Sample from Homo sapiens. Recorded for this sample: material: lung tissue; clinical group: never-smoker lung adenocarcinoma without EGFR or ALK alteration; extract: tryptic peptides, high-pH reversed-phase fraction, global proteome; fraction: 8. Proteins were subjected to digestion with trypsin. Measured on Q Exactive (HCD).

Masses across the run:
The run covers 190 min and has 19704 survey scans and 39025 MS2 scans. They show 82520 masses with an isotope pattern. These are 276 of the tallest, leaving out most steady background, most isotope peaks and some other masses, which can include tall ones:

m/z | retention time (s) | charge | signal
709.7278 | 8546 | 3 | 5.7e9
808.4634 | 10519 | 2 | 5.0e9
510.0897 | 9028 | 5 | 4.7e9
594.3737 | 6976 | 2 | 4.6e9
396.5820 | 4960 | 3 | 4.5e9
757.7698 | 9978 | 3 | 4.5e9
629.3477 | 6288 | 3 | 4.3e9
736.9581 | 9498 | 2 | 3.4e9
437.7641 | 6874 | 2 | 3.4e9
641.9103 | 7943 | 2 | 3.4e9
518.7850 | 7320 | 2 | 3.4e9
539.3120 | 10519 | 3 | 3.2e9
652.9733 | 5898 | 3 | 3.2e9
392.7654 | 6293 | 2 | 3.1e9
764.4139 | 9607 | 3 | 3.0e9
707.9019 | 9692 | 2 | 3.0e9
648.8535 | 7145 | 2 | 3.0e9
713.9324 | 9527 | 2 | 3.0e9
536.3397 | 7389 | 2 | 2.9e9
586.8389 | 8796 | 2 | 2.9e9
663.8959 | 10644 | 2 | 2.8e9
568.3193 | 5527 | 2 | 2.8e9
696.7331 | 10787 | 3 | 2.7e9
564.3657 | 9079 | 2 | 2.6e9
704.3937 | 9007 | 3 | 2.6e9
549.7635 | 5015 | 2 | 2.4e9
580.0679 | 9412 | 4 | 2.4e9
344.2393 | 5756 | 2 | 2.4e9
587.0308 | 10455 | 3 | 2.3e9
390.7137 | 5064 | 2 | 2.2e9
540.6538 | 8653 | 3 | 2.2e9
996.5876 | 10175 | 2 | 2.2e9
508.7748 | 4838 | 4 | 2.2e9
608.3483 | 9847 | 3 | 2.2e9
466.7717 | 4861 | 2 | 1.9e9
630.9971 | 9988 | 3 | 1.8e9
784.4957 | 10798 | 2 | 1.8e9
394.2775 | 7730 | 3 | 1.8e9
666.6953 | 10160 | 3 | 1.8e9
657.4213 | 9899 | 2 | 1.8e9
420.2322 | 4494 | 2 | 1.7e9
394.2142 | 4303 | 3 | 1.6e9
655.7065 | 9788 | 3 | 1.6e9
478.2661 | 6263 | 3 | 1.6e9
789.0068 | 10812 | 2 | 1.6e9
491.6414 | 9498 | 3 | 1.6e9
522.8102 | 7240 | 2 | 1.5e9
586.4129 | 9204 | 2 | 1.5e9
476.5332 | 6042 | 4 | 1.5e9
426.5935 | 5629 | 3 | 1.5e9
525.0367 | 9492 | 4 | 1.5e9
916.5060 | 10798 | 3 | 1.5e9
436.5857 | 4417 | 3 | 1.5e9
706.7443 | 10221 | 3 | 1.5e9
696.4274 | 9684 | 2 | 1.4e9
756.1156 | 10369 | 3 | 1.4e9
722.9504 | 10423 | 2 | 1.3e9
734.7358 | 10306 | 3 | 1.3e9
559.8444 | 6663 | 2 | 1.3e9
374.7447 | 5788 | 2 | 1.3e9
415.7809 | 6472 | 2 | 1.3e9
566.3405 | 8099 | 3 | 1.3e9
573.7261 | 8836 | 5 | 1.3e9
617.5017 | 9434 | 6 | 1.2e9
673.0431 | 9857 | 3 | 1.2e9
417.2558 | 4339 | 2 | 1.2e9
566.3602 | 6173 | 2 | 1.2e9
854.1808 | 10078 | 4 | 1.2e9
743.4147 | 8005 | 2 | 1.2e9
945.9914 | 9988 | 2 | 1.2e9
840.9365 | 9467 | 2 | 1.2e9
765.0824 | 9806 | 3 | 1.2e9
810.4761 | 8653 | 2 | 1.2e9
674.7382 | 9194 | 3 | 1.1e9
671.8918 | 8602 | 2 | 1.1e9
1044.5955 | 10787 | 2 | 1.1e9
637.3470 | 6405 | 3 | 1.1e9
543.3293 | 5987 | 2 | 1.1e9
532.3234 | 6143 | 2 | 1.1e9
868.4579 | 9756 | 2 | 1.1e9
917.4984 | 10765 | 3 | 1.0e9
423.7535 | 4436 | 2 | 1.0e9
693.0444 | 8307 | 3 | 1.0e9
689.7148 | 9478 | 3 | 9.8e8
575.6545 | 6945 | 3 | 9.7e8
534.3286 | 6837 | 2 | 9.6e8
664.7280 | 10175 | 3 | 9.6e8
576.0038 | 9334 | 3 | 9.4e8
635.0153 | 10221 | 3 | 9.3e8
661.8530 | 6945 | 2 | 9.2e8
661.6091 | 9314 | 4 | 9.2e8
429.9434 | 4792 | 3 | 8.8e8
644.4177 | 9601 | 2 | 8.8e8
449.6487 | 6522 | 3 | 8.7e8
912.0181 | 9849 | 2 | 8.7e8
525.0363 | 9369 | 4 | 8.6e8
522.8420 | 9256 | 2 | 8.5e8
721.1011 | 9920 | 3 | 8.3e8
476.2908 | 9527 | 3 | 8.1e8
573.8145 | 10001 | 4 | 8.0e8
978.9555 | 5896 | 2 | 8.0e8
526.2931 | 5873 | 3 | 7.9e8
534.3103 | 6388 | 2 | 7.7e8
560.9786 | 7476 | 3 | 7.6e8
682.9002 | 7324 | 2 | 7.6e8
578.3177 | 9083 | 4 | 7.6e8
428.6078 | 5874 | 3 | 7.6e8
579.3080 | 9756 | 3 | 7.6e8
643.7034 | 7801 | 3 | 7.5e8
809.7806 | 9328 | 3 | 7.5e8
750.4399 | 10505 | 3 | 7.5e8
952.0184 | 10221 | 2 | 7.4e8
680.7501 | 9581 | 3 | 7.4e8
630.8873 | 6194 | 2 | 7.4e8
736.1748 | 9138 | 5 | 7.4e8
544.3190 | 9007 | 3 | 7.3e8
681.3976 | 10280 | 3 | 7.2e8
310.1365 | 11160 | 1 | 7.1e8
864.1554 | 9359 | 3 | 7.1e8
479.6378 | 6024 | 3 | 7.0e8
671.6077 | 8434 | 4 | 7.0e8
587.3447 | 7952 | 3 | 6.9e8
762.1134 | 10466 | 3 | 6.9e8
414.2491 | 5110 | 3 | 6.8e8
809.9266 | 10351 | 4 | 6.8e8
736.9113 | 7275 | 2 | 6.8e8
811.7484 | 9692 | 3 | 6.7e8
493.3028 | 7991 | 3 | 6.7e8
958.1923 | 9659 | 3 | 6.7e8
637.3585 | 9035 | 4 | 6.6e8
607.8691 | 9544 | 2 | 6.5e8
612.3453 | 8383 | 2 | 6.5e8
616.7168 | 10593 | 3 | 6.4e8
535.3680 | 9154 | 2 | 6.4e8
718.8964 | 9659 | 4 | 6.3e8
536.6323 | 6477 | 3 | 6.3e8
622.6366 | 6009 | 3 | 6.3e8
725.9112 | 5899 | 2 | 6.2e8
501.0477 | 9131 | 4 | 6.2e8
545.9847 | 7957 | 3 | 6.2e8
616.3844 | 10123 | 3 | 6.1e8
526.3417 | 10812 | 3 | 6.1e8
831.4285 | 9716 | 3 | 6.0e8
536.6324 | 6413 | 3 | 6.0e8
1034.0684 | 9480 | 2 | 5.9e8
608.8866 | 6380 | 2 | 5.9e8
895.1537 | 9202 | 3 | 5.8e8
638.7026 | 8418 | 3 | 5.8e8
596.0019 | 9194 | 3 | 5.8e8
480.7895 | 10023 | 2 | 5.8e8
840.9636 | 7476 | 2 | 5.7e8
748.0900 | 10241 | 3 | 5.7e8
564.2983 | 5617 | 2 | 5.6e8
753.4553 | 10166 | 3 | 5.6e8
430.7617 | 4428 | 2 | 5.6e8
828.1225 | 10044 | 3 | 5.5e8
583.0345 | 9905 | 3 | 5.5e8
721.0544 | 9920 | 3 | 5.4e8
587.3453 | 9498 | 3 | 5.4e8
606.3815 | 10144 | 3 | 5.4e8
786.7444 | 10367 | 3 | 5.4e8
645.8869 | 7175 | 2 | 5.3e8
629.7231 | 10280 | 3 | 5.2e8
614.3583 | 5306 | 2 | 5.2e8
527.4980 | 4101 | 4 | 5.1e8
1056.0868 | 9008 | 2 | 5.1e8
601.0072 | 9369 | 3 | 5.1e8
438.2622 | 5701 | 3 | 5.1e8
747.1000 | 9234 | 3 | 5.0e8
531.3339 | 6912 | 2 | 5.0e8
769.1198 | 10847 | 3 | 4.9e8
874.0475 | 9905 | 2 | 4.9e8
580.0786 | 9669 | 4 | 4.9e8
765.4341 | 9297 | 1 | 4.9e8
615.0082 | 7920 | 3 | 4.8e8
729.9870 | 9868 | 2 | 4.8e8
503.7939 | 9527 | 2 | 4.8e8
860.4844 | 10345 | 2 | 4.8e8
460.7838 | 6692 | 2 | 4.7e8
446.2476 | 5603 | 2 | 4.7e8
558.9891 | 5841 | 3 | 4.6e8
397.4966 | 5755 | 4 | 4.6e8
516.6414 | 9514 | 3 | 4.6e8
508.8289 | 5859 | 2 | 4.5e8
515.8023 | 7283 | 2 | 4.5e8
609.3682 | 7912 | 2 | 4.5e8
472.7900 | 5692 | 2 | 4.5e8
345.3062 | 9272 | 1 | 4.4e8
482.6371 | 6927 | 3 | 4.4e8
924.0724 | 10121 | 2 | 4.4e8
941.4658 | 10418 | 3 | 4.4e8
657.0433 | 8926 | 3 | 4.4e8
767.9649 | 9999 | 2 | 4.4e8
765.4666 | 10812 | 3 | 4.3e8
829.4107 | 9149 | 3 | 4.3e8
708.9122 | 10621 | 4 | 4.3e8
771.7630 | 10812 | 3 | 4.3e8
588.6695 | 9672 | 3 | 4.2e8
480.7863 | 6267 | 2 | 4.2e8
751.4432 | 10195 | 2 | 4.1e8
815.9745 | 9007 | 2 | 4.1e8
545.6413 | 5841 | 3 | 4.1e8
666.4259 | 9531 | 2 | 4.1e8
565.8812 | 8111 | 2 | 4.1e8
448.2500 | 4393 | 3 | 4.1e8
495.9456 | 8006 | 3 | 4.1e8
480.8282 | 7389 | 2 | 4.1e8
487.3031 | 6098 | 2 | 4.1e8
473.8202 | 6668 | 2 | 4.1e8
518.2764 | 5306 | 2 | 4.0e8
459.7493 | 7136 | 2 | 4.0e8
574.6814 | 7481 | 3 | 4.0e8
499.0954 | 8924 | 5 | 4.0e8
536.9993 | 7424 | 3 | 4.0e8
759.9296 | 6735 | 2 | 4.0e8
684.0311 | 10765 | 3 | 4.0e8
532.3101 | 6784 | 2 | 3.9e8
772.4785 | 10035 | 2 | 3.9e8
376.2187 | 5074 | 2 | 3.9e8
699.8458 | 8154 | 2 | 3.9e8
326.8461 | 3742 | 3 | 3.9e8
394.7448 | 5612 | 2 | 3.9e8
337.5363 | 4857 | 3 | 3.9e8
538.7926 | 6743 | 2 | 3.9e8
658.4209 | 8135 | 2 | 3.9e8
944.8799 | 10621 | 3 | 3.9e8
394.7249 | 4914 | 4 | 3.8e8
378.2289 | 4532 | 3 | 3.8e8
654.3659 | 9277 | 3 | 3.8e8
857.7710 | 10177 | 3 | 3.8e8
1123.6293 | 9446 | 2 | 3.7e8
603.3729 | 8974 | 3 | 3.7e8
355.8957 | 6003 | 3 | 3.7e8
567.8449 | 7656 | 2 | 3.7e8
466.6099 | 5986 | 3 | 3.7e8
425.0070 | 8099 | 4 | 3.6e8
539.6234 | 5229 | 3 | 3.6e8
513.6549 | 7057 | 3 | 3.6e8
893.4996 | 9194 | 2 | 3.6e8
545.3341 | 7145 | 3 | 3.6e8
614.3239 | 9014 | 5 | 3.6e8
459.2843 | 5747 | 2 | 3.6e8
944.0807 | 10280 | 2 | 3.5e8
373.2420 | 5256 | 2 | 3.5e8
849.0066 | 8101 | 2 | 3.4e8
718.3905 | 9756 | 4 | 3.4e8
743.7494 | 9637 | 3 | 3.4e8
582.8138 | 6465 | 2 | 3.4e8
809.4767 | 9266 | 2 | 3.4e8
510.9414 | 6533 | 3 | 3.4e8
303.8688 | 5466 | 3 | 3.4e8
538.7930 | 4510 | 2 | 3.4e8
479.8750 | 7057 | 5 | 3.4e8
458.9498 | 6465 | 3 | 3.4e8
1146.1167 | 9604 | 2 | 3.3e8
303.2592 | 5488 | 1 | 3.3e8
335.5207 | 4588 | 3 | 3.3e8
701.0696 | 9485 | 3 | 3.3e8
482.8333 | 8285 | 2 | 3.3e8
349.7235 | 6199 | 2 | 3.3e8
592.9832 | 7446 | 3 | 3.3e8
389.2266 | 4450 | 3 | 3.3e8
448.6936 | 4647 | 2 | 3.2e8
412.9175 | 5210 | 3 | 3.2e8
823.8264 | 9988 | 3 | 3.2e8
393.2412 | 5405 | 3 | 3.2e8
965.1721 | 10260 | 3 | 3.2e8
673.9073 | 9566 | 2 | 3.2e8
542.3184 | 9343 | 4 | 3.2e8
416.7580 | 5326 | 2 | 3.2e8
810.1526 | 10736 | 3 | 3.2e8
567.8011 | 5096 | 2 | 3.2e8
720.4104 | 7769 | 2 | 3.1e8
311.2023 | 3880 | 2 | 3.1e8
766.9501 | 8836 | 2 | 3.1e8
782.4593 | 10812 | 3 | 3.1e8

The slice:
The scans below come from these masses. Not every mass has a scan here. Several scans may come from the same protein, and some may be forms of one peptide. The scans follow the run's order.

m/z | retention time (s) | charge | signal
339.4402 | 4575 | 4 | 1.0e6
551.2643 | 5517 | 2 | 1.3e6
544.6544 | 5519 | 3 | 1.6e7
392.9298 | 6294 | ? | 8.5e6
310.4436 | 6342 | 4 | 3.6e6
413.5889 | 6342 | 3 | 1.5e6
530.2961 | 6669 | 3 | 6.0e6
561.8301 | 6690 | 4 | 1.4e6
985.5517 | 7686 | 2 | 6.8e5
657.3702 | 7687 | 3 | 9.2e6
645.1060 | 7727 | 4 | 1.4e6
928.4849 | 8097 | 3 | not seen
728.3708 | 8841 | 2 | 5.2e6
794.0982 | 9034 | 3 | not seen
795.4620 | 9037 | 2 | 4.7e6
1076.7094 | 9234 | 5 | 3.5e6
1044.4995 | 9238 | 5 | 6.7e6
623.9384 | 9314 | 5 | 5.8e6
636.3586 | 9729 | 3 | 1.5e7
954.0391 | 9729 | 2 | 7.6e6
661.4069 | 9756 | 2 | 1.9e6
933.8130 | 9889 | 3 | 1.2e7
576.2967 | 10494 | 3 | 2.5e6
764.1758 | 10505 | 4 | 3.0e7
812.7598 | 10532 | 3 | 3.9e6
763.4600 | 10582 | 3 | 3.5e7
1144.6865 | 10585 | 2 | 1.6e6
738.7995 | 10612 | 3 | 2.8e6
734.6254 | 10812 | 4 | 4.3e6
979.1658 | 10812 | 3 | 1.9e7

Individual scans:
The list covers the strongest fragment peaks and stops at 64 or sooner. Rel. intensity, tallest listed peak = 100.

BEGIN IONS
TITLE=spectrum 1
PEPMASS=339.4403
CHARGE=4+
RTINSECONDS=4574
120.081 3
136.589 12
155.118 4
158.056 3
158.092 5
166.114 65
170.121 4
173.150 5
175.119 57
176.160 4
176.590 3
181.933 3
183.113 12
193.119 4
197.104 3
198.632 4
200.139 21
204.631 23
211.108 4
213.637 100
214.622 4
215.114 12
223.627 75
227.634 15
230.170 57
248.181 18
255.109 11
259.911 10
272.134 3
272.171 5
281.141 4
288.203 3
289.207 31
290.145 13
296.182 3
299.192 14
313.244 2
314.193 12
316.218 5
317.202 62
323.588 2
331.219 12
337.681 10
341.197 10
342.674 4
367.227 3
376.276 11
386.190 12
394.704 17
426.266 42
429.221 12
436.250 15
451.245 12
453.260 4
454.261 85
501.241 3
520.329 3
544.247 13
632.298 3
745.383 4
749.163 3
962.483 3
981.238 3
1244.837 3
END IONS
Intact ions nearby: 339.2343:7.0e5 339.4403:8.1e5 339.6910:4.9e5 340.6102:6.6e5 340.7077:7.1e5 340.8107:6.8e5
Ion assignments: y1 175.119, y2 331.219, y2^2 166.114, y3^2 223.627, y4^2 281.141, y5^2 337.681, y6^2 394.704, y7^2 451.245, b1 317.202, b2 454.261, b2^2 227.634, b4^2 341.197, y1-17 158.092, y2-17 314.193, y3-17 429.221, y3-18^2 214.622, y3-17^2 215.114, y4-17 544.247, y4-18^2 272.134, y6-17^2 386.190, b2-18 436.250, a1 289.207, a2 426.266, intact tag 230.170
Likeliest peptide: (+229.16)-SHLNLDDRR
Est. probability: 99%
Competing matches: none found
Protein: Polynucleotide 5'-hydroxyl-kinase NOL9 (NOL9, Q5SY16)

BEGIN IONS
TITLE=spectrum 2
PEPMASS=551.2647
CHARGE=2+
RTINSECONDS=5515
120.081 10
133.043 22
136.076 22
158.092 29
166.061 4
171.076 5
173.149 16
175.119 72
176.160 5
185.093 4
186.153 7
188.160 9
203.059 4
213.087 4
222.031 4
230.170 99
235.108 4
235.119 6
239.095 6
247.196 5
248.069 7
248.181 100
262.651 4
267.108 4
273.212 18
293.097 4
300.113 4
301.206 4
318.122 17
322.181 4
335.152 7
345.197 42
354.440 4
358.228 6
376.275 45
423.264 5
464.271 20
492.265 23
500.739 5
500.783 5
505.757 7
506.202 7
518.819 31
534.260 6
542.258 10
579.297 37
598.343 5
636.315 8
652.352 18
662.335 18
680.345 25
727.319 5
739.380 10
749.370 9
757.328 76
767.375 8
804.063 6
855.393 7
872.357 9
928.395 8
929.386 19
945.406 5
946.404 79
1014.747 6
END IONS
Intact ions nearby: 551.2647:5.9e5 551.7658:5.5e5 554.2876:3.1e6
Ion assignments: y1 175.119, y2 335.152, y6 757.328, b1 345.197, b2 492.265, b3 579.297, b4 680.345, b5 767.375, y1-17 158.092, y2-17 318.122, y4-17 506.202, b4-18 662.335, b5-18 749.370, a2 464.271, a4 652.352, a5 739.380, parent-18^2 542.258, imm. F 120.081, imm. C(cam) 133.043, intact tag 230.170
Likeliest peptide: (+229.16)-DFSTSC(+57.02)R
Est. probability: 99%
Competing matches: none found
Protein: ADAM DEC1 (ADAMDEC1, O15204)

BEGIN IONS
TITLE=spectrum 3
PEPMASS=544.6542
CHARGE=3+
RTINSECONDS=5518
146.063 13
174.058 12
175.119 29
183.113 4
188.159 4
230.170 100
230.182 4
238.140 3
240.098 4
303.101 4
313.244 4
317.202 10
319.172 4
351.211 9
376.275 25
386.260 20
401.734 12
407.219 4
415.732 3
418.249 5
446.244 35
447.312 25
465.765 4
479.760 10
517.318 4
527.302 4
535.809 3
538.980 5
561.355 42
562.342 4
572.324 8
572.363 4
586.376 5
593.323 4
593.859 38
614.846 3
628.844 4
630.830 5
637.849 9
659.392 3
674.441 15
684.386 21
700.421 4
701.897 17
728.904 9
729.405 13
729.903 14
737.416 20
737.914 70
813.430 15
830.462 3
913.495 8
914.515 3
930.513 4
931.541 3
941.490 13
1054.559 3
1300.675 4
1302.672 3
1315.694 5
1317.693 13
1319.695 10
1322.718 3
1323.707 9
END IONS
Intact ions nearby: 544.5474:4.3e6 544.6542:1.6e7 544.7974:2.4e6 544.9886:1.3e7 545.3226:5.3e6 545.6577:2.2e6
Ion assignments: y1 376.275, y2 447.312, y3 561.355, y4 674.441, y6 931.541, y8^2 593.859, b1 317.202, b2 446.244, b4^2 351.211, b5 830.462, b5^2 415.732, b6^2 479.760, b8^2 593.323, b9^2 628.844, y6-17 914.515, y7-17^2 535.809, b3-18 527.302, b4-17 684.386, b5-17 813.430, b5-17^2 407.219, b6-17 941.490, a2 418.249, a3 517.318, parent-17^3 538.980, intact tag 230.170
Likeliest peptide: (+229.16)-SEVREQINAK(+229.16)
Est. probability: 99%
Competing matches: none found
Protein: RuvB-like 2 (RUVBL2, Q9Y230)

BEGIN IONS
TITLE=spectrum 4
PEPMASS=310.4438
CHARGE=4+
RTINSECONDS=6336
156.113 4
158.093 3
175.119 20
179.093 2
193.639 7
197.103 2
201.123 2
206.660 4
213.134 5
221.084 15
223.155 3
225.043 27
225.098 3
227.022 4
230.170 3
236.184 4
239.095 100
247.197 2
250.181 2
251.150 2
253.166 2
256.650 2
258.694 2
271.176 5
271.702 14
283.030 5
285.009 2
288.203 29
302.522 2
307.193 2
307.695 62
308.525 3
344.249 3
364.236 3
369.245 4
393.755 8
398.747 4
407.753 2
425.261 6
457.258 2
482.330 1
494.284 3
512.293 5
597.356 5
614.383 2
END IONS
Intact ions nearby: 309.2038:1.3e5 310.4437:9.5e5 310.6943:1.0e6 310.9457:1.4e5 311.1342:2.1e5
Ion assignments: y1 175.119, y2 288.203, y3 425.261, y3^2 213.134, y4 512.293, y4^2 256.650, b1^2 193.639, b2^2 250.181, b3 614.383, b3^2 307.695, b4^2 364.236, b5^2 407.753, y1-17 158.093, y2-17 271.176, y4-18 494.284, b2-17 482.330, b3-17 597.356, b5-18^2 398.747, int(SH-28) 197.103, int(LS) 201.123, int(HL-28) 223.155, int(SH) 225.098, int(HL) 251.150, intact tag 230.170
Likeliest peptide: (+229.16)-RLDLSHLR
Est. probability: 99%
Competing matches: none found
Protein: Rho guanine nucleotide exchange factor 1 (ARHGEF1, Q92888)

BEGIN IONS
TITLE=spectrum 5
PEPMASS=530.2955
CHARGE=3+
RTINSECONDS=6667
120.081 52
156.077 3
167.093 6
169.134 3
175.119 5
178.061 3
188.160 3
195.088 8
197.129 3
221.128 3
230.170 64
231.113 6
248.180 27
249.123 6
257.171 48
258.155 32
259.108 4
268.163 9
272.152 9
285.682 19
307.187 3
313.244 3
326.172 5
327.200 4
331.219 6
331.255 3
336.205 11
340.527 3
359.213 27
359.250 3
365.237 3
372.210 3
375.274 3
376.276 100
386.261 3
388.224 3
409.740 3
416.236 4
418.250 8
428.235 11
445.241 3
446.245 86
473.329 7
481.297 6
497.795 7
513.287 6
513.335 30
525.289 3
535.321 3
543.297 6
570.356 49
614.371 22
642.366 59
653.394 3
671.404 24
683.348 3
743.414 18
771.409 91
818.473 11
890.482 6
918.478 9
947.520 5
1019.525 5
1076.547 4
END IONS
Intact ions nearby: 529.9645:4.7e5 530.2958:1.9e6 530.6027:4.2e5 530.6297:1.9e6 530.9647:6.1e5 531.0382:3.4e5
Ion assignments: y1 376.276, y2 513.335, y2^2 257.171, y3 570.356, y3^2 285.682, y4 671.404, y4^2 336.205, y5 818.473, y5^2 409.740, y6 947.520, b1 359.213, b2 446.245, b3 543.297, b4 642.366, b5 771.409, b6 918.478, b7 1019.525, b8 1076.547, y1-17 359.250, y4-18 653.394, y4-18^2 327.200, b2-18 428.235, b3-18 525.289, a1 331.219, a2 418.250, a4 614.371, a5 743.414, a6 890.482, int(GH-28) 167.093, int(PV-28) 169.134, int(GH) 195.088, int(PV) 197.129, int(FT-28) 221.128, int(FT-18) 231.113, int(FT) 249.123, int(PVE) 326.172, imm. F 120.081, intact tag 230.170
Likeliest peptide: (+229.16)-ESPVEFTGHK(+229.16)
Est. probability: 99%
Competing matches: none found
Protein: Polynucleotide 5'-hydroxyl-kinase NOL9 (NOL9, Q5SY16)

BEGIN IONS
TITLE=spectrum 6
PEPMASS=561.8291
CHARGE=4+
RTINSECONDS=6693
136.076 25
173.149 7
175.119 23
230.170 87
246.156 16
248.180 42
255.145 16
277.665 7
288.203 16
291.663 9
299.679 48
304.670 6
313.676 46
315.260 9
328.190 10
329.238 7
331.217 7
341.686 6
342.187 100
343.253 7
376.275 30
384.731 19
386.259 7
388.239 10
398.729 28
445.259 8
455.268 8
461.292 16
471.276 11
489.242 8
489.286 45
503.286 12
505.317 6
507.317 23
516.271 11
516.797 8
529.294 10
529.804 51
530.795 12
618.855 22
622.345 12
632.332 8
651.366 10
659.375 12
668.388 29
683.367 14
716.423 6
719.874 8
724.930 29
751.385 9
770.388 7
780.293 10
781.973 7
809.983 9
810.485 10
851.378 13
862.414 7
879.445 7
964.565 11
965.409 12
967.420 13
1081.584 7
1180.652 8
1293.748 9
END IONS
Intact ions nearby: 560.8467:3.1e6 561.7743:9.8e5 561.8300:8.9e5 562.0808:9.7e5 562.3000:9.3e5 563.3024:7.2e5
Ion assignments: y1 376.275, y2 507.317, y3 622.345, y4 751.385, y5 879.445, y6^2 618.855, y7^2 668.388, y8^2 724.930, y10^2 809.983, b1 331.217, b2 388.239, b3 489.286, b4^2 313.676, b5 683.367, b5^2 342.187, b6^2 398.729, b7^2 455.268, y5-17 862.414, y8-17^2 716.423, b3-18 471.276, b4-18^2 304.670, a3 461.292, intact tag 230.170, y10^2 13C 810.485
Likeliest peptide: (+229.16)-TGTHGLLVK(+229.16)QEDMK(+229.16)
Est. probability: 99%
Competing matches: none found
Protein: Alpha-2-macroglobulin (A2M, P01023)

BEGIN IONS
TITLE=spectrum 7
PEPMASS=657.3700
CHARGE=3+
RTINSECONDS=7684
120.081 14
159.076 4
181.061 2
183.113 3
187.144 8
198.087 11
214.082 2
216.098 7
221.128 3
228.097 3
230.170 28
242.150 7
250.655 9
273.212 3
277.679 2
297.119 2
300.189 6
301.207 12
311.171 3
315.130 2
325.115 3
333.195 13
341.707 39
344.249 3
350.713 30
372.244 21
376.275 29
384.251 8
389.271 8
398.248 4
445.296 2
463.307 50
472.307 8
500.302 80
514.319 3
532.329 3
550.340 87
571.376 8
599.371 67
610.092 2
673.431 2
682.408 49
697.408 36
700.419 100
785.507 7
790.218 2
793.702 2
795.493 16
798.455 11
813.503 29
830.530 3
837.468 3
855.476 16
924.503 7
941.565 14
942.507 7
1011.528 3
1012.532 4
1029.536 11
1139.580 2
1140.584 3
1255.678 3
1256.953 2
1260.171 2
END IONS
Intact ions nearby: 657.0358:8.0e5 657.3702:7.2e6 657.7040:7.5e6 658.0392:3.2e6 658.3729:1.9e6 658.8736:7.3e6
Ion assignments: y1 376.275, y2 463.307, y3 550.340, y4 697.408, y5 798.455, y6 855.476, y7 942.507, y8 1029.536, b1 301.207, b2 372.244, b3 500.302, b4 599.371, b5 700.419, b6 813.503, b7 941.565, y2-18 445.296, y3-18 532.329, y6-18 837.468, y7-18 924.503, y8-18 1011.528, y9-18 1139.580, b5-18 682.408, b6-18 795.493, b11-18 1255.678, a1 273.212, a2 344.249, a3 472.307, a4 571.376, a6 785.507, int(GT) 159.076, int(QS-18) 198.087, int(QS) 216.098, int(IQ) 242.150, imm. F 120.081, intact tag 230.170, y8-18 13C 1012.532, y9-18 13C 1140.584
Likeliest peptide: (+229.16)-AAQVTIQSSGTFSSK(+229.16)
Est. probability: 99%
Competing matches: none found
Protein: Alpha-2-macroglobulin (A2M, P01023)

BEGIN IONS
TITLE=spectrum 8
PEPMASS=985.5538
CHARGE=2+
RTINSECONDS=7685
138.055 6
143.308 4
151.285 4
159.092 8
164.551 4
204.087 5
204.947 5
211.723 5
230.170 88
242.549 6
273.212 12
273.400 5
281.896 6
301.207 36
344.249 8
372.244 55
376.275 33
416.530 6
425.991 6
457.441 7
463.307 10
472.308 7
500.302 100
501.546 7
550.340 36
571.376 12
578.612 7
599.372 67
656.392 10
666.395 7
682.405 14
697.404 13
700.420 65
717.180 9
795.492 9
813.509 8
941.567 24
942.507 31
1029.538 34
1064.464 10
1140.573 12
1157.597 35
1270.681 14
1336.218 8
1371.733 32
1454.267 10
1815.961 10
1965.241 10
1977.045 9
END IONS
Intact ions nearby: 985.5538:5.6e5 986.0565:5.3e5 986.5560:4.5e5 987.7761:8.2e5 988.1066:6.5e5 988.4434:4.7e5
Same neutral mass as scan 7, at another charge and at about the same time. Recurring here: that scan's b6, b7, y1, y2, y3, y4, y7 and y8.
Ion assignments: y1 376.275, y2 463.307, y3 550.340, y4 697.404, y7 942.507, y8 1029.538, y9 1157.597, y10 1270.681, y11 1371.733, b1 301.207, b2 372.244, b3 500.302, b4 599.372, b5 700.420, b6 813.509, b7 941.567, y9-17 1140.573, b5-18 682.405, b6-18 795.492, a1 273.212, a2 344.249, a3 472.308, a4 571.376, intact tag 230.170
Likeliest peptide: (+229.16)-AAQVTIQSSGTFSSK(+229.16)
Est. probability: 99%
Competing matches: none found
Protein: Alpha-2-macroglobulin (A2M, P01023)

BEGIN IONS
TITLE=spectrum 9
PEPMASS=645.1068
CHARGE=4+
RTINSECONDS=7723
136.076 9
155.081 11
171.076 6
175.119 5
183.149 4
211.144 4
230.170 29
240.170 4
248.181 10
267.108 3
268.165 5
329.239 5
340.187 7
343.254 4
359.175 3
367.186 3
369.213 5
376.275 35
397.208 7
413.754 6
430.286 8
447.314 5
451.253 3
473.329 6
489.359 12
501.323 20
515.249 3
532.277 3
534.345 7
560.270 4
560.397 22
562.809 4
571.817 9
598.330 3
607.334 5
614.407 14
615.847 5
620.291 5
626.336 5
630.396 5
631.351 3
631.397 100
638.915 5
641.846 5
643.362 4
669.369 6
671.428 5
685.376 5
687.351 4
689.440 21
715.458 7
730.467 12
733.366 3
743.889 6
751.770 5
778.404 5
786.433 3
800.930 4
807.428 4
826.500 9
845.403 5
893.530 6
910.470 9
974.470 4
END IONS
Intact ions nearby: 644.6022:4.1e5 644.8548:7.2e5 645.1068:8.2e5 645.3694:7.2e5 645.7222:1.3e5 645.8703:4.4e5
Ion assignments: y1 376.275, y2 489.359, y3 560.397, y4 689.440, y5 826.500, y5^2 413.754, b1 329.239, b2 430.286, b3 501.323, b4 614.407, b5 715.458, y4-18 671.428, a3 473.329, intact tag 230.170
Likeliest peptide: (+229.16)-VTALTQM(+15.99)ESAC(+57.02)VTIHEALK(+229.16) as its M+1 isotope
Est. probability: 90%
Competing matches: none found
Protein: Transmembrane emp24 domain-containing protein 3 (TMED3, Q9Y3Q3)

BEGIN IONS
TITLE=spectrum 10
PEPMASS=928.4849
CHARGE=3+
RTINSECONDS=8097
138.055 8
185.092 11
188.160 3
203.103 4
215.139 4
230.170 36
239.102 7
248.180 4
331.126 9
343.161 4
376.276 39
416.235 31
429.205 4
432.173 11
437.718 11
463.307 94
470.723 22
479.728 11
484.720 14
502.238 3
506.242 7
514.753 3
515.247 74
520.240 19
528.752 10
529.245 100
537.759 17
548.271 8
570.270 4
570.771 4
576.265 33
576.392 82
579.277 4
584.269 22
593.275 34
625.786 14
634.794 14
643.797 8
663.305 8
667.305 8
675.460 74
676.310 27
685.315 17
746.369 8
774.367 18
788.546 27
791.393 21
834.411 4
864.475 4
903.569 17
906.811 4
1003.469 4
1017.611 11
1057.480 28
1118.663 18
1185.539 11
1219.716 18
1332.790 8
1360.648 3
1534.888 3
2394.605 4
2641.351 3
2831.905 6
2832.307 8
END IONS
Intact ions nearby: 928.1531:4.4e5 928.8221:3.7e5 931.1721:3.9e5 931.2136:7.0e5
Ion assignments: y1 376.276, y2 463.307, y3 576.392, y4 675.460, y5 788.546, y6 903.569, y7 1017.611, y8 1118.663, y9 1219.716, y10 1332.790, y12 1534.888, b2 416.235, b3 576.265, b5 774.367, b8-64 1057.480, b9-64 1185.539, a3 548.271, a5 746.369, int(TT-18) 185.092, int(TT) 203.103, int(TL) 215.139, int(TND) 331.126, int(NDI) 343.161, int(TTND) 432.173, intact tag 230.170
Likeliest peptide: (+229.16)-ADC(+57.02)PTM(+15.99)EAQTTLTTNDIVISK(+229.16)
Est. probability: 90%
Competing matches: none found
Protein: Protein Red (IK, Q13123)

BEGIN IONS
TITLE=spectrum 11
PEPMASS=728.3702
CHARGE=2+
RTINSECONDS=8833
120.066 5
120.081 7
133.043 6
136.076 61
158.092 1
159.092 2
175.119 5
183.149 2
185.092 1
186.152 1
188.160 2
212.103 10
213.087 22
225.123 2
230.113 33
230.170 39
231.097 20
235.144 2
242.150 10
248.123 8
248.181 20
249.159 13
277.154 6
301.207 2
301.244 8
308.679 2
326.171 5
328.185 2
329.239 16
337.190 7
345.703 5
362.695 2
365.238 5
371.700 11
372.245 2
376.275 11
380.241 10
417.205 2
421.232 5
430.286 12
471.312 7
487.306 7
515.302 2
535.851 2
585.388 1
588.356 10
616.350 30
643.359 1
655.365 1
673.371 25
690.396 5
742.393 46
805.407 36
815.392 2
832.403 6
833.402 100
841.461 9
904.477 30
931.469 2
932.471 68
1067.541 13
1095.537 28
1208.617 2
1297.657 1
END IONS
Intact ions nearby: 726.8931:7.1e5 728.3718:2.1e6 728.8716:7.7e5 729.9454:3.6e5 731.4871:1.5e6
Ion assignments: y1 120.066, y2 248.123, b1 329.239, b2 430.286, b3 487.306, b4 616.350, b5 673.371, b6 833.402, b7 932.471, b8 1095.537, b9 1208.617, y2-18 230.113, y2-17 231.097, b5-18 655.365, b6-18 815.392, a1 301.244, a4 588.356, a6 805.407, a7 904.477, a8 1067.541, int(LQ) 242.150, int(YL-28) 249.159, int(YL) 277.154, imm. C(cam) 133.043, imm. Y 136.076, intact tag 230.170
Likeliest peptide: (+229.16)-VTGEGC(+57.02)VYLQT
Est. probability: 99%
Competing matches: none found
Protein: Alpha-2-macroglobulin (A2M, P01023)

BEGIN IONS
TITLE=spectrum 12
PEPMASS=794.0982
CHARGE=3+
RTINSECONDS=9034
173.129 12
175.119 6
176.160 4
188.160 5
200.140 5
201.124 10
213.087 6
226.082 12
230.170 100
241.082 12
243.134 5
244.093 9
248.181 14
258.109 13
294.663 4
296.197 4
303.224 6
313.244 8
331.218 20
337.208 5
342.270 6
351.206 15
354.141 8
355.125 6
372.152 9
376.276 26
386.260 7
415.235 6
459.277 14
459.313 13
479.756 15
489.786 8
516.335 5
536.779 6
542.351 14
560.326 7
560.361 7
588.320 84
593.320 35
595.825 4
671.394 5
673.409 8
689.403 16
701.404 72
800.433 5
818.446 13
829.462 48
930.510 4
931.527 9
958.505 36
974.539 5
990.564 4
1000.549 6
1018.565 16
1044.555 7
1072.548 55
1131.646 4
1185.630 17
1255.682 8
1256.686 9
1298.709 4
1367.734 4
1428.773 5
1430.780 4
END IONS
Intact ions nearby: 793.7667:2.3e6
Ion assignments: y1 376.276, b1 331.218, b2 459.277, b3 588.320, b4 701.404, b5 829.462, b6 958.505, b7 1072.548, b8 1185.630, b9 1298.709, y2-64 459.313, y3-64 560.361, y4-64 689.403, y5-64 818.446, y6-64 931.527, y7-64 1018.565, y8-64 1131.646, b10-18 1367.734, a1 303.224, a3 560.326, a4 673.409, a6 930.510, a7 1044.555, int(LS-28) 173.129, int(LS) 201.124, int(EN-18) 226.082, int(EI) 243.134, int(EN) 244.093, int(QE) 258.109, int(QEN-18) 354.141, int(QEN) 372.152, intact tag 230.170
Likeliest peptide: (+229.16)-TQEIQENLLSLEETM(+15.99)K(+229.16)
Est. probability: 90%
Competing matches: none found
Protein: Rho guanine nucleotide exchange factor 1 (ARHGEF1, Q92888)

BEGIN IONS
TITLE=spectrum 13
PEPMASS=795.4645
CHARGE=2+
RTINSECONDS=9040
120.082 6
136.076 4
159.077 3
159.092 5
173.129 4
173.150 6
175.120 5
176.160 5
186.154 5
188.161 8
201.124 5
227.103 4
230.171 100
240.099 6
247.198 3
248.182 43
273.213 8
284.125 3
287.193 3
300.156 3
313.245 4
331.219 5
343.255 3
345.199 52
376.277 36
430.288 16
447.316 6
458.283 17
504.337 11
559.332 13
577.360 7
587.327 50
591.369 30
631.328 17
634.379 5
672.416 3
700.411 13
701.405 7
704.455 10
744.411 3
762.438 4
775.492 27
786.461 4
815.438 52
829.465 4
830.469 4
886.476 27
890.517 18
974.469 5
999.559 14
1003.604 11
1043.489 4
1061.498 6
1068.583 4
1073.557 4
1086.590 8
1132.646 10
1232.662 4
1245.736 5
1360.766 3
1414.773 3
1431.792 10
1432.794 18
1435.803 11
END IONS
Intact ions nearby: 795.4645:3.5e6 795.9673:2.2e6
Ion assignments: y1 376.277, y2 504.337, y3 591.369, y4 704.455, y5 775.492, y6 890.517, y7 1003.604, y8 1132.646, y9 1245.736, b1 345.199, b2 458.283, b3 587.327, b4 700.411, b5 815.438, b6 886.476, b7 999.559, b8 1086.590, b8-18 1068.583, a2 430.288, a3 559.332, a4 672.416, parent-18^2 786.461, int(LS-28) 173.129, int(LS) 201.124, int(IDA) 300.156, intact tag 230.171
Likeliest peptide: (+229.16)-DIEIDALSQK(+229.16)
Est. probability: 99%
Competing matches: none found
Protein: Thyroid receptor-interacting protein 11 (TRIP11, Q15643)

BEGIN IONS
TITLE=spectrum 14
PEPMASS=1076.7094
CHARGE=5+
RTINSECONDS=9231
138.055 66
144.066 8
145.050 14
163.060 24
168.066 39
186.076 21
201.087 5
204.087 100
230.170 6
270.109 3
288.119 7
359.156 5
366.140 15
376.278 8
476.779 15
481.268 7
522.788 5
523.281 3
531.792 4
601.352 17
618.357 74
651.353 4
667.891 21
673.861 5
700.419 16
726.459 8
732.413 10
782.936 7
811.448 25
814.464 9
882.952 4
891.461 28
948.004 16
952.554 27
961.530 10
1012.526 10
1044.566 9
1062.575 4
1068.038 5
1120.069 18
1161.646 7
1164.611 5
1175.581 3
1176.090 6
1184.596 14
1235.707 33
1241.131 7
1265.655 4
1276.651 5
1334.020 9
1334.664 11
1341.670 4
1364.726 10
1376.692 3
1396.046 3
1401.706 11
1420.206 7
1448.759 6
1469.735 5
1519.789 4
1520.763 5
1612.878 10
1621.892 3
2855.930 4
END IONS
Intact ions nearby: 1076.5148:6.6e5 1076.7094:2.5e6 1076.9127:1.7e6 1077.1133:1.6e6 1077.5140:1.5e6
Ion assignments: y1 376.278, y4 726.459, y6 952.554, y6^2 476.779, y9 1235.707, y9^2 618.357, y10^2 667.891, y11^2 732.413, y12^2 782.936, y13 1621.892, y13^2 811.448, y14^2 891.461, y15^2 948.004, y16^2 1012.526, y18^2 1120.069, y19^2 1184.596, y20^2 1241.131, y21^2 1276.651, y23^2 1376.692, y24^2 1420.206, y25^2 1469.735, b4 601.352, b5 700.419, b6 814.464, b7 961.530, b8 1062.575, b9 1161.646, b12 1448.759, b13 1519.789, y14-17^2 882.952, y17-17^2 1068.038, y19-18^2 1175.581, b8-18 1044.566, oxonium HexNAc fragment 138.055, oxonium HexNAc fragment 144.066, oxonium HexNAc-2H2O 168.066, oxonium HexNAc-H2O 186.076, oxonium HexNAc 204.087, oxonium HexHexNAc 366.140, Y0^3 1334.020, Y1^3 1401.706, int(AE) 201.087, int(SAE-18) 270.109, int(SAE) 288.119, int(SAEA) 359.156, intact tag 230.170, y19-18^2 13C 1176.090
Likeliest peptide: (+229.16)-SLGNVN(+1378.48)FTVSAEALESQELC(+57.02)GTEVPSVPEHGRK(+229.16) as its M+1 isotope
Est. probability: 90%
Competing matches: none found
Protein: Alpha-2-macroglobulin (A2M, P01023)

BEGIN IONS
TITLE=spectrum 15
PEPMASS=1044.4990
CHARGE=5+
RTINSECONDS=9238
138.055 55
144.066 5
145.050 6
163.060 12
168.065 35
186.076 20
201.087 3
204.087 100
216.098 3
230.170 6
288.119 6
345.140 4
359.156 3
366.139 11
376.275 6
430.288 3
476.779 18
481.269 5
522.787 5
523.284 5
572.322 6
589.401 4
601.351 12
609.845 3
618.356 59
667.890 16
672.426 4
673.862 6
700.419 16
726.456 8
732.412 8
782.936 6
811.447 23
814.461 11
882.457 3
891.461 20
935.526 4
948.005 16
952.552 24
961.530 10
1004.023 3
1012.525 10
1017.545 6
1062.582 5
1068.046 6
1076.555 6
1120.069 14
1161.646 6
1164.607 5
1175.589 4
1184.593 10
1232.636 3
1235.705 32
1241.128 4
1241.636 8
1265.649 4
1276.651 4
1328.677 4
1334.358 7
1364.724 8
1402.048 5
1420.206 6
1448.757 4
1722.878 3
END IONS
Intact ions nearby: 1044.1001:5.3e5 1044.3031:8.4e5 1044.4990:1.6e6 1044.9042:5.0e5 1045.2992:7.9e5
Ion assignments: nothing assigned
Likeliest peptide: unassigned

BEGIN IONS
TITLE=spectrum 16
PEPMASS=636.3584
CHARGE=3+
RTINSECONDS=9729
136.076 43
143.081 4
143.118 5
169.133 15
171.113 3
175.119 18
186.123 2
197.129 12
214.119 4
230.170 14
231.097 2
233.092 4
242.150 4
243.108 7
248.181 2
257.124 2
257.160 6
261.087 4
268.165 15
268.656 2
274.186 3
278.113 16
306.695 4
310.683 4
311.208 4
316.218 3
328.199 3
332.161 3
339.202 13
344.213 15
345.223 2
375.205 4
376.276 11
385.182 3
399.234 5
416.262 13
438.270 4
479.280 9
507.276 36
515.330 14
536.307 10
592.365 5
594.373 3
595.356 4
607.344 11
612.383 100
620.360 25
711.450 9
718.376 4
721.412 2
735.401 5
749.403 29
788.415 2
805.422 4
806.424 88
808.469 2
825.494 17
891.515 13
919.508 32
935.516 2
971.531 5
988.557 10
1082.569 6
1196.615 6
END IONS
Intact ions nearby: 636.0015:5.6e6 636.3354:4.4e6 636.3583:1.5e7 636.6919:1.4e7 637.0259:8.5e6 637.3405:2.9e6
Ion assignments: y1 175.119, y2 274.186, y3 345.223, y4 416.262, y5 515.330, y6 612.383, y6^2 306.695, y7 711.450, y8 825.494, y9 988.557, b1 344.213, b2 507.276, b3 620.360, b4 749.403, b5 806.424, b6 919.508, b7 1082.569, b8 1196.615, y2-17 257.160, y3-17 328.199, y4-17 399.234, y6-17 595.356, y8-17 808.469, y9-17 971.531, b5-18 788.415, a1 316.218, a2 479.280, a3 592.365, a4 721.412, a6 891.515, int(AA) 143.081, int(GI-28) 143.118, int(VP-28) 169.133, int(GI) 171.113, int(NV-28) 186.123, int(VP) 197.129, int(NV) 214.119, int(VAA) 242.150, int(PVA) 268.165, int(YN) 278.113, int(PVAA) 339.202, int(PVAAV) 438.270, imm. Y 136.076, intact tag 230.170
Likeliest peptide: (+229.16)-NYLEGIYNVPVAAVR
Est. probability: 99%
Competing matches: none found
Protein: Large ribosomal subunit protein uL23m (MRPL23, Q16540)

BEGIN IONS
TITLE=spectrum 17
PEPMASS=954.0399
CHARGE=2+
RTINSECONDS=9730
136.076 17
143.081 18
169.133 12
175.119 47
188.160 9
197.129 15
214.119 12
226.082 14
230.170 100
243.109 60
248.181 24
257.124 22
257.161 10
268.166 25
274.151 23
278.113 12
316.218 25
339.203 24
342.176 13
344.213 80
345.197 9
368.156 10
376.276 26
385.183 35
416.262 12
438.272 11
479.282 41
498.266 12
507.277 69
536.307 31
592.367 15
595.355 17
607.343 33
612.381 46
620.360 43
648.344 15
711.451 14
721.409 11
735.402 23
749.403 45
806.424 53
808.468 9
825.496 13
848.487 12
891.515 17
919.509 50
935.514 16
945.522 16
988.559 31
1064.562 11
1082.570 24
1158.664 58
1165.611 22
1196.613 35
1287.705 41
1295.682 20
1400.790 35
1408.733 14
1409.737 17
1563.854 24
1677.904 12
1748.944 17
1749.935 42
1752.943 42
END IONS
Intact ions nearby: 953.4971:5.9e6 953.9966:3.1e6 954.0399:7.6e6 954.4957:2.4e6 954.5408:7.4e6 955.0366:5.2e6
Same neutral mass as scan 16, at another charge and at about the same time. The peaks in common include scan 16's b7, b8, y1, y4, y6, y7, y8 and y9.
Ion assignments: y1 175.119, y4 416.262, y6 612.381, y7 711.451, y8 825.496, y9 988.559, y11 1158.664, y12 1287.705, y13 1400.790, y14 1563.854, b1 344.213, b2 507.277, b3 620.360, b4 749.403, b5 806.424, b6 919.509, b7 1082.570, b8 1196.613, b9 1295.682, y2-17 257.161, y6-17 595.355, y8-17 808.468, b7-18 1064.562, a1 316.218, a2 479.282, a3 592.367, a4 721.409, a6 891.515, parent-17^2 945.522, int(AA) 143.081, int(VP-28) 169.133, int(VP) 197.129, int(NV) 214.119, int(PVA) 268.166, int(YN) 278.113, int(PVAA) 339.203, int(PVAAV) 438.272, imm. Y 136.076, intact tag 230.170
Likeliest peptide: (+229.16)-NYLEGIYNVPVAAVR
Est. probability: 90%
Competing matches: none found
Protein: Large ribosomal subunit protein uL23m (MRPL23, Q16540)

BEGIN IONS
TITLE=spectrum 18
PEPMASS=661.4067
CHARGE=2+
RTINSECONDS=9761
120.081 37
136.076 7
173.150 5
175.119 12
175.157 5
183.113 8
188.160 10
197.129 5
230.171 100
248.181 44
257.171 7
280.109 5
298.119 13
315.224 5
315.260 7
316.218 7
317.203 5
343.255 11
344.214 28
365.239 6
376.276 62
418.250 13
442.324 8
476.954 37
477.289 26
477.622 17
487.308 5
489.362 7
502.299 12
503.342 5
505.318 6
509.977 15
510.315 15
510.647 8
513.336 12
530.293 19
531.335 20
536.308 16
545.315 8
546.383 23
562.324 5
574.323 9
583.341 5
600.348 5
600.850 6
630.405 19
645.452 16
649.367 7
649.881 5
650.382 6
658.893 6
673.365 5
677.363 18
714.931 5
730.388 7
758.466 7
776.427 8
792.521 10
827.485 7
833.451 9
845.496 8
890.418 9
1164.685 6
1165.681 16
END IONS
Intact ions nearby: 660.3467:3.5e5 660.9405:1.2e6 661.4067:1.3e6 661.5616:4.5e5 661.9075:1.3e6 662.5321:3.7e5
Ion assignments: y1 376.276, y2 489.362, y3 546.383, y4 645.452, y5 792.521, b1 344.214, b2 530.293, b3 677.363, b4 776.427, b5 833.451, a1 316.218, a2 502.299, a3 649.367, imm. F 120.081, intact tag 230.171
Likeliest peptide: (+229.16)-NWFVGLK(+229.16)
Est. probability: 99%
Competing matches: none found
Protein: Fibroblast growth factor 1 (FGF1, P05230)

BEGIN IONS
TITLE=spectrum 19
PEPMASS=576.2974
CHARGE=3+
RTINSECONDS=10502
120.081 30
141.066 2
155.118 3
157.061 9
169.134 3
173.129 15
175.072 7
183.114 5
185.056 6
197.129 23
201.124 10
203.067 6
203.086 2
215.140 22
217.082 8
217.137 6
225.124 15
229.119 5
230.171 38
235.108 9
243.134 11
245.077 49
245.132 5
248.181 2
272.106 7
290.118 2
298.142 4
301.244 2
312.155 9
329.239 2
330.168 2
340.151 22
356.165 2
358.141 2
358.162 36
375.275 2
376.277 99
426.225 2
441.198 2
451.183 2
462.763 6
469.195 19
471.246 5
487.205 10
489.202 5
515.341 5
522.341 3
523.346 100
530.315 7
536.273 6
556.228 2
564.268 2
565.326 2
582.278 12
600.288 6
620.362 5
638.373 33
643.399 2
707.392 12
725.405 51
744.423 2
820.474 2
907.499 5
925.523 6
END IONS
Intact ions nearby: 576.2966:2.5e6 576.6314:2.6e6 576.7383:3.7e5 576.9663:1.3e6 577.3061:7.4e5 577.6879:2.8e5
Ion assignments: y1 376.277, y2 523.346, y3 638.373, y4 725.405, y6 925.523, b2 243.134, b3 358.162, b4 487.205, b5 600.288, y3-18 620.362, y4-18 707.392, y5-18 820.474, b2-18 225.124, b3-18 340.151, b4-18 469.195, b5-18 582.278, a2 215.140, a3 330.168, int(SL-28) 173.129, int(SD-28) 175.072, int(SL-18) 183.114, int(SD-18) 185.056, int(SL) 201.124, int(SD) 203.067, int(MA) 203.086, int(DE-28) 217.082, int(LM-28) 217.137, int(LD) 229.119, int(DE) 245.077, int(LM) 245.132, int(MAS-18) 272.106, int(MAS) 290.118, int(LDEL) 471.246, int(DELM) 489.202, imm. F 120.081, intact tag 230.171
Likeliest peptide: ELDELMASLSDFK(+229.16)
Est. probability: 99%
Competing matches: none found
Protein: Paxillin (PXN, P49023)

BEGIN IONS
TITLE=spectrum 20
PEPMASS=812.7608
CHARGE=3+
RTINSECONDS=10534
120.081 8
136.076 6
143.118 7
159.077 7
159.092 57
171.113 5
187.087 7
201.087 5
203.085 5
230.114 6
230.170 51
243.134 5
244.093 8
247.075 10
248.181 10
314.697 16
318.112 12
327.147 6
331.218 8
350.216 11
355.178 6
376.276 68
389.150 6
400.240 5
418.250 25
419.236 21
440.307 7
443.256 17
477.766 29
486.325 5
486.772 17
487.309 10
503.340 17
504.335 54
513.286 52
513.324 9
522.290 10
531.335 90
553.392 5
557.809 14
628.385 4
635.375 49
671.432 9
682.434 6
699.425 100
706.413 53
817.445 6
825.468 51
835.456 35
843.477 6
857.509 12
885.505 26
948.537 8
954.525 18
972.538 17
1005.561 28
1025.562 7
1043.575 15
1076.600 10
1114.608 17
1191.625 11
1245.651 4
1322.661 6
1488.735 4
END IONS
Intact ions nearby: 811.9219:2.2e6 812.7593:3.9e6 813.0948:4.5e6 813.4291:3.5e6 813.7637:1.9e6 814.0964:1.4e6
Ion assignments: y1 376.276, y2 504.335, y3 635.375, y4 706.413, y5 835.456, y6 948.537, y7 1005.561, y8 1076.600, y9 1191.625, y10 1322.661, b1 331.218, b2 418.250, b3 531.335, b4 628.385, b5 699.425, b6 885.505, b7 972.538, b8 1043.575, b9 1114.608, b10 1245.651, b13 1488.735, y2-18 486.325, y2-17 487.309, y5-18 817.445, b2-18 400.240, b3-18 513.324, b7-18 954.525, b8-18 1025.562, a3 503.340, a5 671.432, a6 857.509, int(GL-28) 143.118, int(SA) 159.077, int(GL) 171.113, int(EA) 201.087, int(AM) 203.085, int(SAA) 230.114, int(LE) 243.134, int(DAG) 244.093, int(MD) 247.075, int(AMD) 318.112, int(PAW) 355.178, int(AAMD) 389.150, imm. W 159.092, intact tag 230.170
Likeliest peptide: (+229.16)-TSLPAWSAAMDAGLEAMQK(+229.16)
Est. probability: 99%
Competing matches: none found
Protein: Triokinase/FMN cyclase (TKFC, Q3LXA3)

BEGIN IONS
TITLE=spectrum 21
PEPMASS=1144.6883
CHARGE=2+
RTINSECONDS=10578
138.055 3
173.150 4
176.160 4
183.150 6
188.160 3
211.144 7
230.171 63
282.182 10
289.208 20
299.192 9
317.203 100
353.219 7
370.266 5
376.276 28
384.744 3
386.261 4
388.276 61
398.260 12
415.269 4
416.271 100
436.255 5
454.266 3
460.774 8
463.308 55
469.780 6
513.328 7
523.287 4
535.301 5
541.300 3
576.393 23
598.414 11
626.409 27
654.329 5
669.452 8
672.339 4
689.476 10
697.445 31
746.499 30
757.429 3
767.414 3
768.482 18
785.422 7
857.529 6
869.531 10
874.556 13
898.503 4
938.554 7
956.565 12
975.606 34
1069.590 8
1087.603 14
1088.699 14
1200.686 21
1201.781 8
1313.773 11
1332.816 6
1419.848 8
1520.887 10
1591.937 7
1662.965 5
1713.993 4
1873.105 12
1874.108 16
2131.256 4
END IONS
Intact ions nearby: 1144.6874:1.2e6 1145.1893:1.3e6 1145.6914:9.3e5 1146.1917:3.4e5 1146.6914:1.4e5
Ion assignments: y1 376.276, y2 463.308, y3 576.393, y4 689.476, y5 746.499, y6 874.556, y7 975.606, y8 1088.699, y9 1201.781, y10 1332.816, y11 1419.848, y12 1520.887, y13 1591.937, y14 1662.965, y16 1873.105, b1 317.203, b2 416.271, b3 513.328, b4 626.409, b5 697.445, b6 768.482, b7 869.531, b8 956.565, b9 1087.603, b10 1200.686, b11 1313.773, y6-17 857.529, b2-18 398.260, b8-18 938.554, b9-18 1069.590, a1 289.208, a2 388.276, a4 598.414, a5 669.452, int(PL-28) 183.150, int(PL) 211.144, int(PLA) 282.182, int(PLAA) 353.219, int(PLAAT) 454.266, int(PLAATS) 541.300, intact tag 230.171, y16 13C 1874.108
Likeliest peptide: (+229.16)-SVPLAATSMLITQGLISK(+229.16)
Est. probability: 99%
Competing matches: none found
Protein: OCIA domain-containing protein 1 (OCIAD1, Q9NX40)

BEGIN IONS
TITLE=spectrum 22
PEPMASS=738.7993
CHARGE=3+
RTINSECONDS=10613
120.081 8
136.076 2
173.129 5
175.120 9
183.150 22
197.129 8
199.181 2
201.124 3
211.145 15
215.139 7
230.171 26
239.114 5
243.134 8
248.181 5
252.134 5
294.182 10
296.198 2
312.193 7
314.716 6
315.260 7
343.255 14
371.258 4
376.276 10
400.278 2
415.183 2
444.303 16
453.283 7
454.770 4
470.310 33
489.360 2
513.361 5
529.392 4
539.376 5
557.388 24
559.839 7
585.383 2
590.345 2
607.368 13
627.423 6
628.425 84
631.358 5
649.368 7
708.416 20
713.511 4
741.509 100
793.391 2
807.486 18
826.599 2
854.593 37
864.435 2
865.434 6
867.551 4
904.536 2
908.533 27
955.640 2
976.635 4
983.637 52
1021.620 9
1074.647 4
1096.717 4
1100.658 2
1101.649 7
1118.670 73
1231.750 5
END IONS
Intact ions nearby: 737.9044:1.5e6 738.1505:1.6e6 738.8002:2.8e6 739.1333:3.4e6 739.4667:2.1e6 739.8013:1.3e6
Ion assignments: y1 175.120, y4 470.310, y5 607.368, y6 708.416, y7 807.486, y8 908.533, y8^2 454.770, y9 1021.620, y10 1118.670, y10^2 559.839, y11 1231.750, b1 343.255, b2 444.303, b3 557.388, b4 628.425, b5 741.509, b6 854.593, b7 983.637, b8 1096.717, y4-17 453.283, y5-17 590.345, y10-18 1100.658, y10-17 1101.649, b3-18 539.376, a1 315.260, a3 529.392, a5 713.511, a6 826.599, a7 955.640, int(TV-28) 173.129, int(IP-28) 183.150, int(PV) 197.129, int(TV) 201.124, int(IP) 211.145, int(TI) 215.139, int(TH) 239.114, int(LE) 243.134, int(PLT-18) 294.182, int(PVV) 296.198, int(PLT) 312.193, int(PLTVTH) 649.368, intact tag 230.171
Likeliest peptide: (+229.16)-ITIALLEIPLTVTHPVVR
Est. probability: 99%
Competing matches: none found
Protein: Alpha-2-macroglobulin (A2M, P01023)

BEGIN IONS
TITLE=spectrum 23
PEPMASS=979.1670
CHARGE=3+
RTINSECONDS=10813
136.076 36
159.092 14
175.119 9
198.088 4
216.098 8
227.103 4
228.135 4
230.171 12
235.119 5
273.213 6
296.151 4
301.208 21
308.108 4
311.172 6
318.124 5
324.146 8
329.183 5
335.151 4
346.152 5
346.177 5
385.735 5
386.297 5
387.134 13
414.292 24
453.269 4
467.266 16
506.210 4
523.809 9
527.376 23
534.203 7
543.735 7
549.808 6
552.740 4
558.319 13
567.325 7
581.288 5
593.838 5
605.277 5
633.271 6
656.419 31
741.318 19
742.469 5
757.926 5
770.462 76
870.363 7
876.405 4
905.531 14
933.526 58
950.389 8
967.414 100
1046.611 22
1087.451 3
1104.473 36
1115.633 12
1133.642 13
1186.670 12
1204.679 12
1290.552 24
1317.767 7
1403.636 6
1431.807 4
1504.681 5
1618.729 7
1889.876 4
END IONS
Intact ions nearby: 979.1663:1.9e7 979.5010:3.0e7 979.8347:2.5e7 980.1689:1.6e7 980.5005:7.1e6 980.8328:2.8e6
Ion assignments: y1 175.119, y2 335.151, y4 581.288, y5 741.318, y6 870.363, y7 967.414, y8 1104.473, y8^2 552.740, y9 1290.552, y10 1403.636, y11 1504.681, y12 1618.729, y15 1889.876, b1 301.208, b2 414.292, b3 527.376, b4 656.419, b5 770.462, b6 933.526, b7 1046.611, b8 1133.642, b9 1204.679, b10 1317.767, b11 1431.807, y2-17 318.124, y7-17 950.389, y8-17 1087.451, y8-18^2 543.735, b8-18 1115.633, b9-18 1186.670, a1 273.213, a2 386.297, a5 742.469, a6 905.531, int(NT-18) 198.088, int(NT) 216.098, int(PE) 227.103, int(LN) 228.135, int(HP) 235.119, int(WH-28) 296.151, int(C(+57.02)F) 308.108, int(LNT-18) 311.172, int(WH) 324.146, int(LNT) 329.183, int(PEC(+57.02)) 387.134, int(PEC(+57.02)F) 534.203, int(PEC(+57.02)FV) 633.271, imm. Y 136.076, imm. W 159.092, intact tag 230.171
Likeliest peptide: (+229.16)-AILENYISALNTLWHPEC(+57.02)FVC(+57.02)R
Est. probability: 99%
Competing matches: none found
Protein: Paxillin (PXN, P49023)

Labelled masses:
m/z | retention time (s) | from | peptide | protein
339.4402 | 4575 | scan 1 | (+229.16)-SHLNLDDRR | NOL9
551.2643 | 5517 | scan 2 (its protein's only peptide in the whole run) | (+229.16)-DFSTSC(+57.02)R | ADAMDEC1 (rests on one peptide)
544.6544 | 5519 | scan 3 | (+229.16)-SEVREQINAK(+229.16) | RUVBL2
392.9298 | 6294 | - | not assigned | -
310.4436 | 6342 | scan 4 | (+229.16)-RLDLSHLR | ARHGEF1
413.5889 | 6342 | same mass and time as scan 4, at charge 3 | (+229.16)-RLDLSHLR | ARHGEF1
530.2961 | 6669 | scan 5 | (+229.16)-ESPVEFTGHK(+229.16) | NOL9
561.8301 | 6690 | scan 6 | (+229.16)-TGTHGLLVK(+229.16)QEDMK(+229.16) | A2M
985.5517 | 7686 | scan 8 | (+229.16)-AAQVTIQSSGTFSSK(+229.16) | A2M
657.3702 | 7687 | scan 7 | (+229.16)-AAQVTIQSSGTFSSK(+229.16) | A2M
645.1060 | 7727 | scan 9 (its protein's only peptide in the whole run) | (+229.16)-VTALTQM(+15.99)ESAC(+57.02)VTIHEALK(+229.16) as its M+1 isotope | TMED3 (rests on one peptide)
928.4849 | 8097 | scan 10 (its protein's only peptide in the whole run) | (+229.16)-ADC(+57.02)PTM(+15.99)EAQTTLTTNDIVISK(+229.16) | IK (rests on one peptide)
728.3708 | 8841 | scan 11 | (+229.16)-VTGEGC(+57.02)VYLQT | A2M
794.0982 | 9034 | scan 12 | (+229.16)-TQEIQENLLSLEETM(+15.99)K(+229.16) | ARHGEF1
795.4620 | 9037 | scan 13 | (+229.16)-DIEIDALSQK(+229.16) | TRIP11
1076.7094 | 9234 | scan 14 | (+229.16)-SLGNVN(+1378.48)FTVSAEALESQELC(+57.02)GTEVPSVPEHGRK(+229.16) as its M+1 isotope | A2M
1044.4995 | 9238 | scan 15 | not assigned | -
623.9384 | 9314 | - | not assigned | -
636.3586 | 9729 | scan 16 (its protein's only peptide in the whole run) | (+229.16)-NYLEGIYNVPVAAVR | MRPL23 (rests on one peptide)
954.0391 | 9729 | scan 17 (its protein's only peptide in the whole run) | (+229.16)-NYLEGIYNVPVAAVR | MRPL23 (rests on one peptide)
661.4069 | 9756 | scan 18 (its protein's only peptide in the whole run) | (+229.16)-NWFVGLK(+229.16) | FGF1 (rests on one peptide)
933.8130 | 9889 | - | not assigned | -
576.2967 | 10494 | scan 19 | ELDELMASLSDFK(+229.16) | PXN
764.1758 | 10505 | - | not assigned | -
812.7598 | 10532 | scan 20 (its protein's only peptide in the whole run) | (+229.16)-TSLPAWSAAMDAGLEAMQK(+229.16) | TKFC (rests on one peptide)
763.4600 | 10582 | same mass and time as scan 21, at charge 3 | (+229.16)-SVPLAATSMLITQGLISK(+229.16) | OCIAD1
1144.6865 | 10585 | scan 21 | (+229.16)-SVPLAATSMLITQGLISK(+229.16) | OCIAD1
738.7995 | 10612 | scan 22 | (+229.16)-ITIALLEIPLTVTHPVVR | A2M
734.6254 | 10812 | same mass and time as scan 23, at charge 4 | (+229.16)-AILENYISALNTLWHPEC(+57.02)FVC(+57.02)R | PXN
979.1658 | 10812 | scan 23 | (+229.16)-AILENYISALNTLWHPEC(+57.02)FVC(+57.02)R | PXN

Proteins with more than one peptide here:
- Scans 1 and 5: 2 peptides of Polynucleotide 5'-hydroxyl-kinase NOL9 (NOL9, Q5SY16). These scans cover residues 201-209 and 486-495 of its 702 residues.
- Scans 4 and 12: 2 peptides of Rho guanine nucleotide exchange factor 1 (ARHGEF1, Q92888). These scans cover residues 621-628 and 867-882 of its 912 residues.
- Scans 6, 7, 8, 11, 14 and 22: 5 peptides of Alpha-2-macroglobulin (A2M, P01023). These scans cover residues 508-521, 864-896, 1105-1122, 1275-1289 and 1316-1326 of its 1474 residues.
- Scans 19 and 23: 2 peptides of Paxillin (PXN, P49023). These scans cover residues 265-277 and 482-503 of its 591 residues.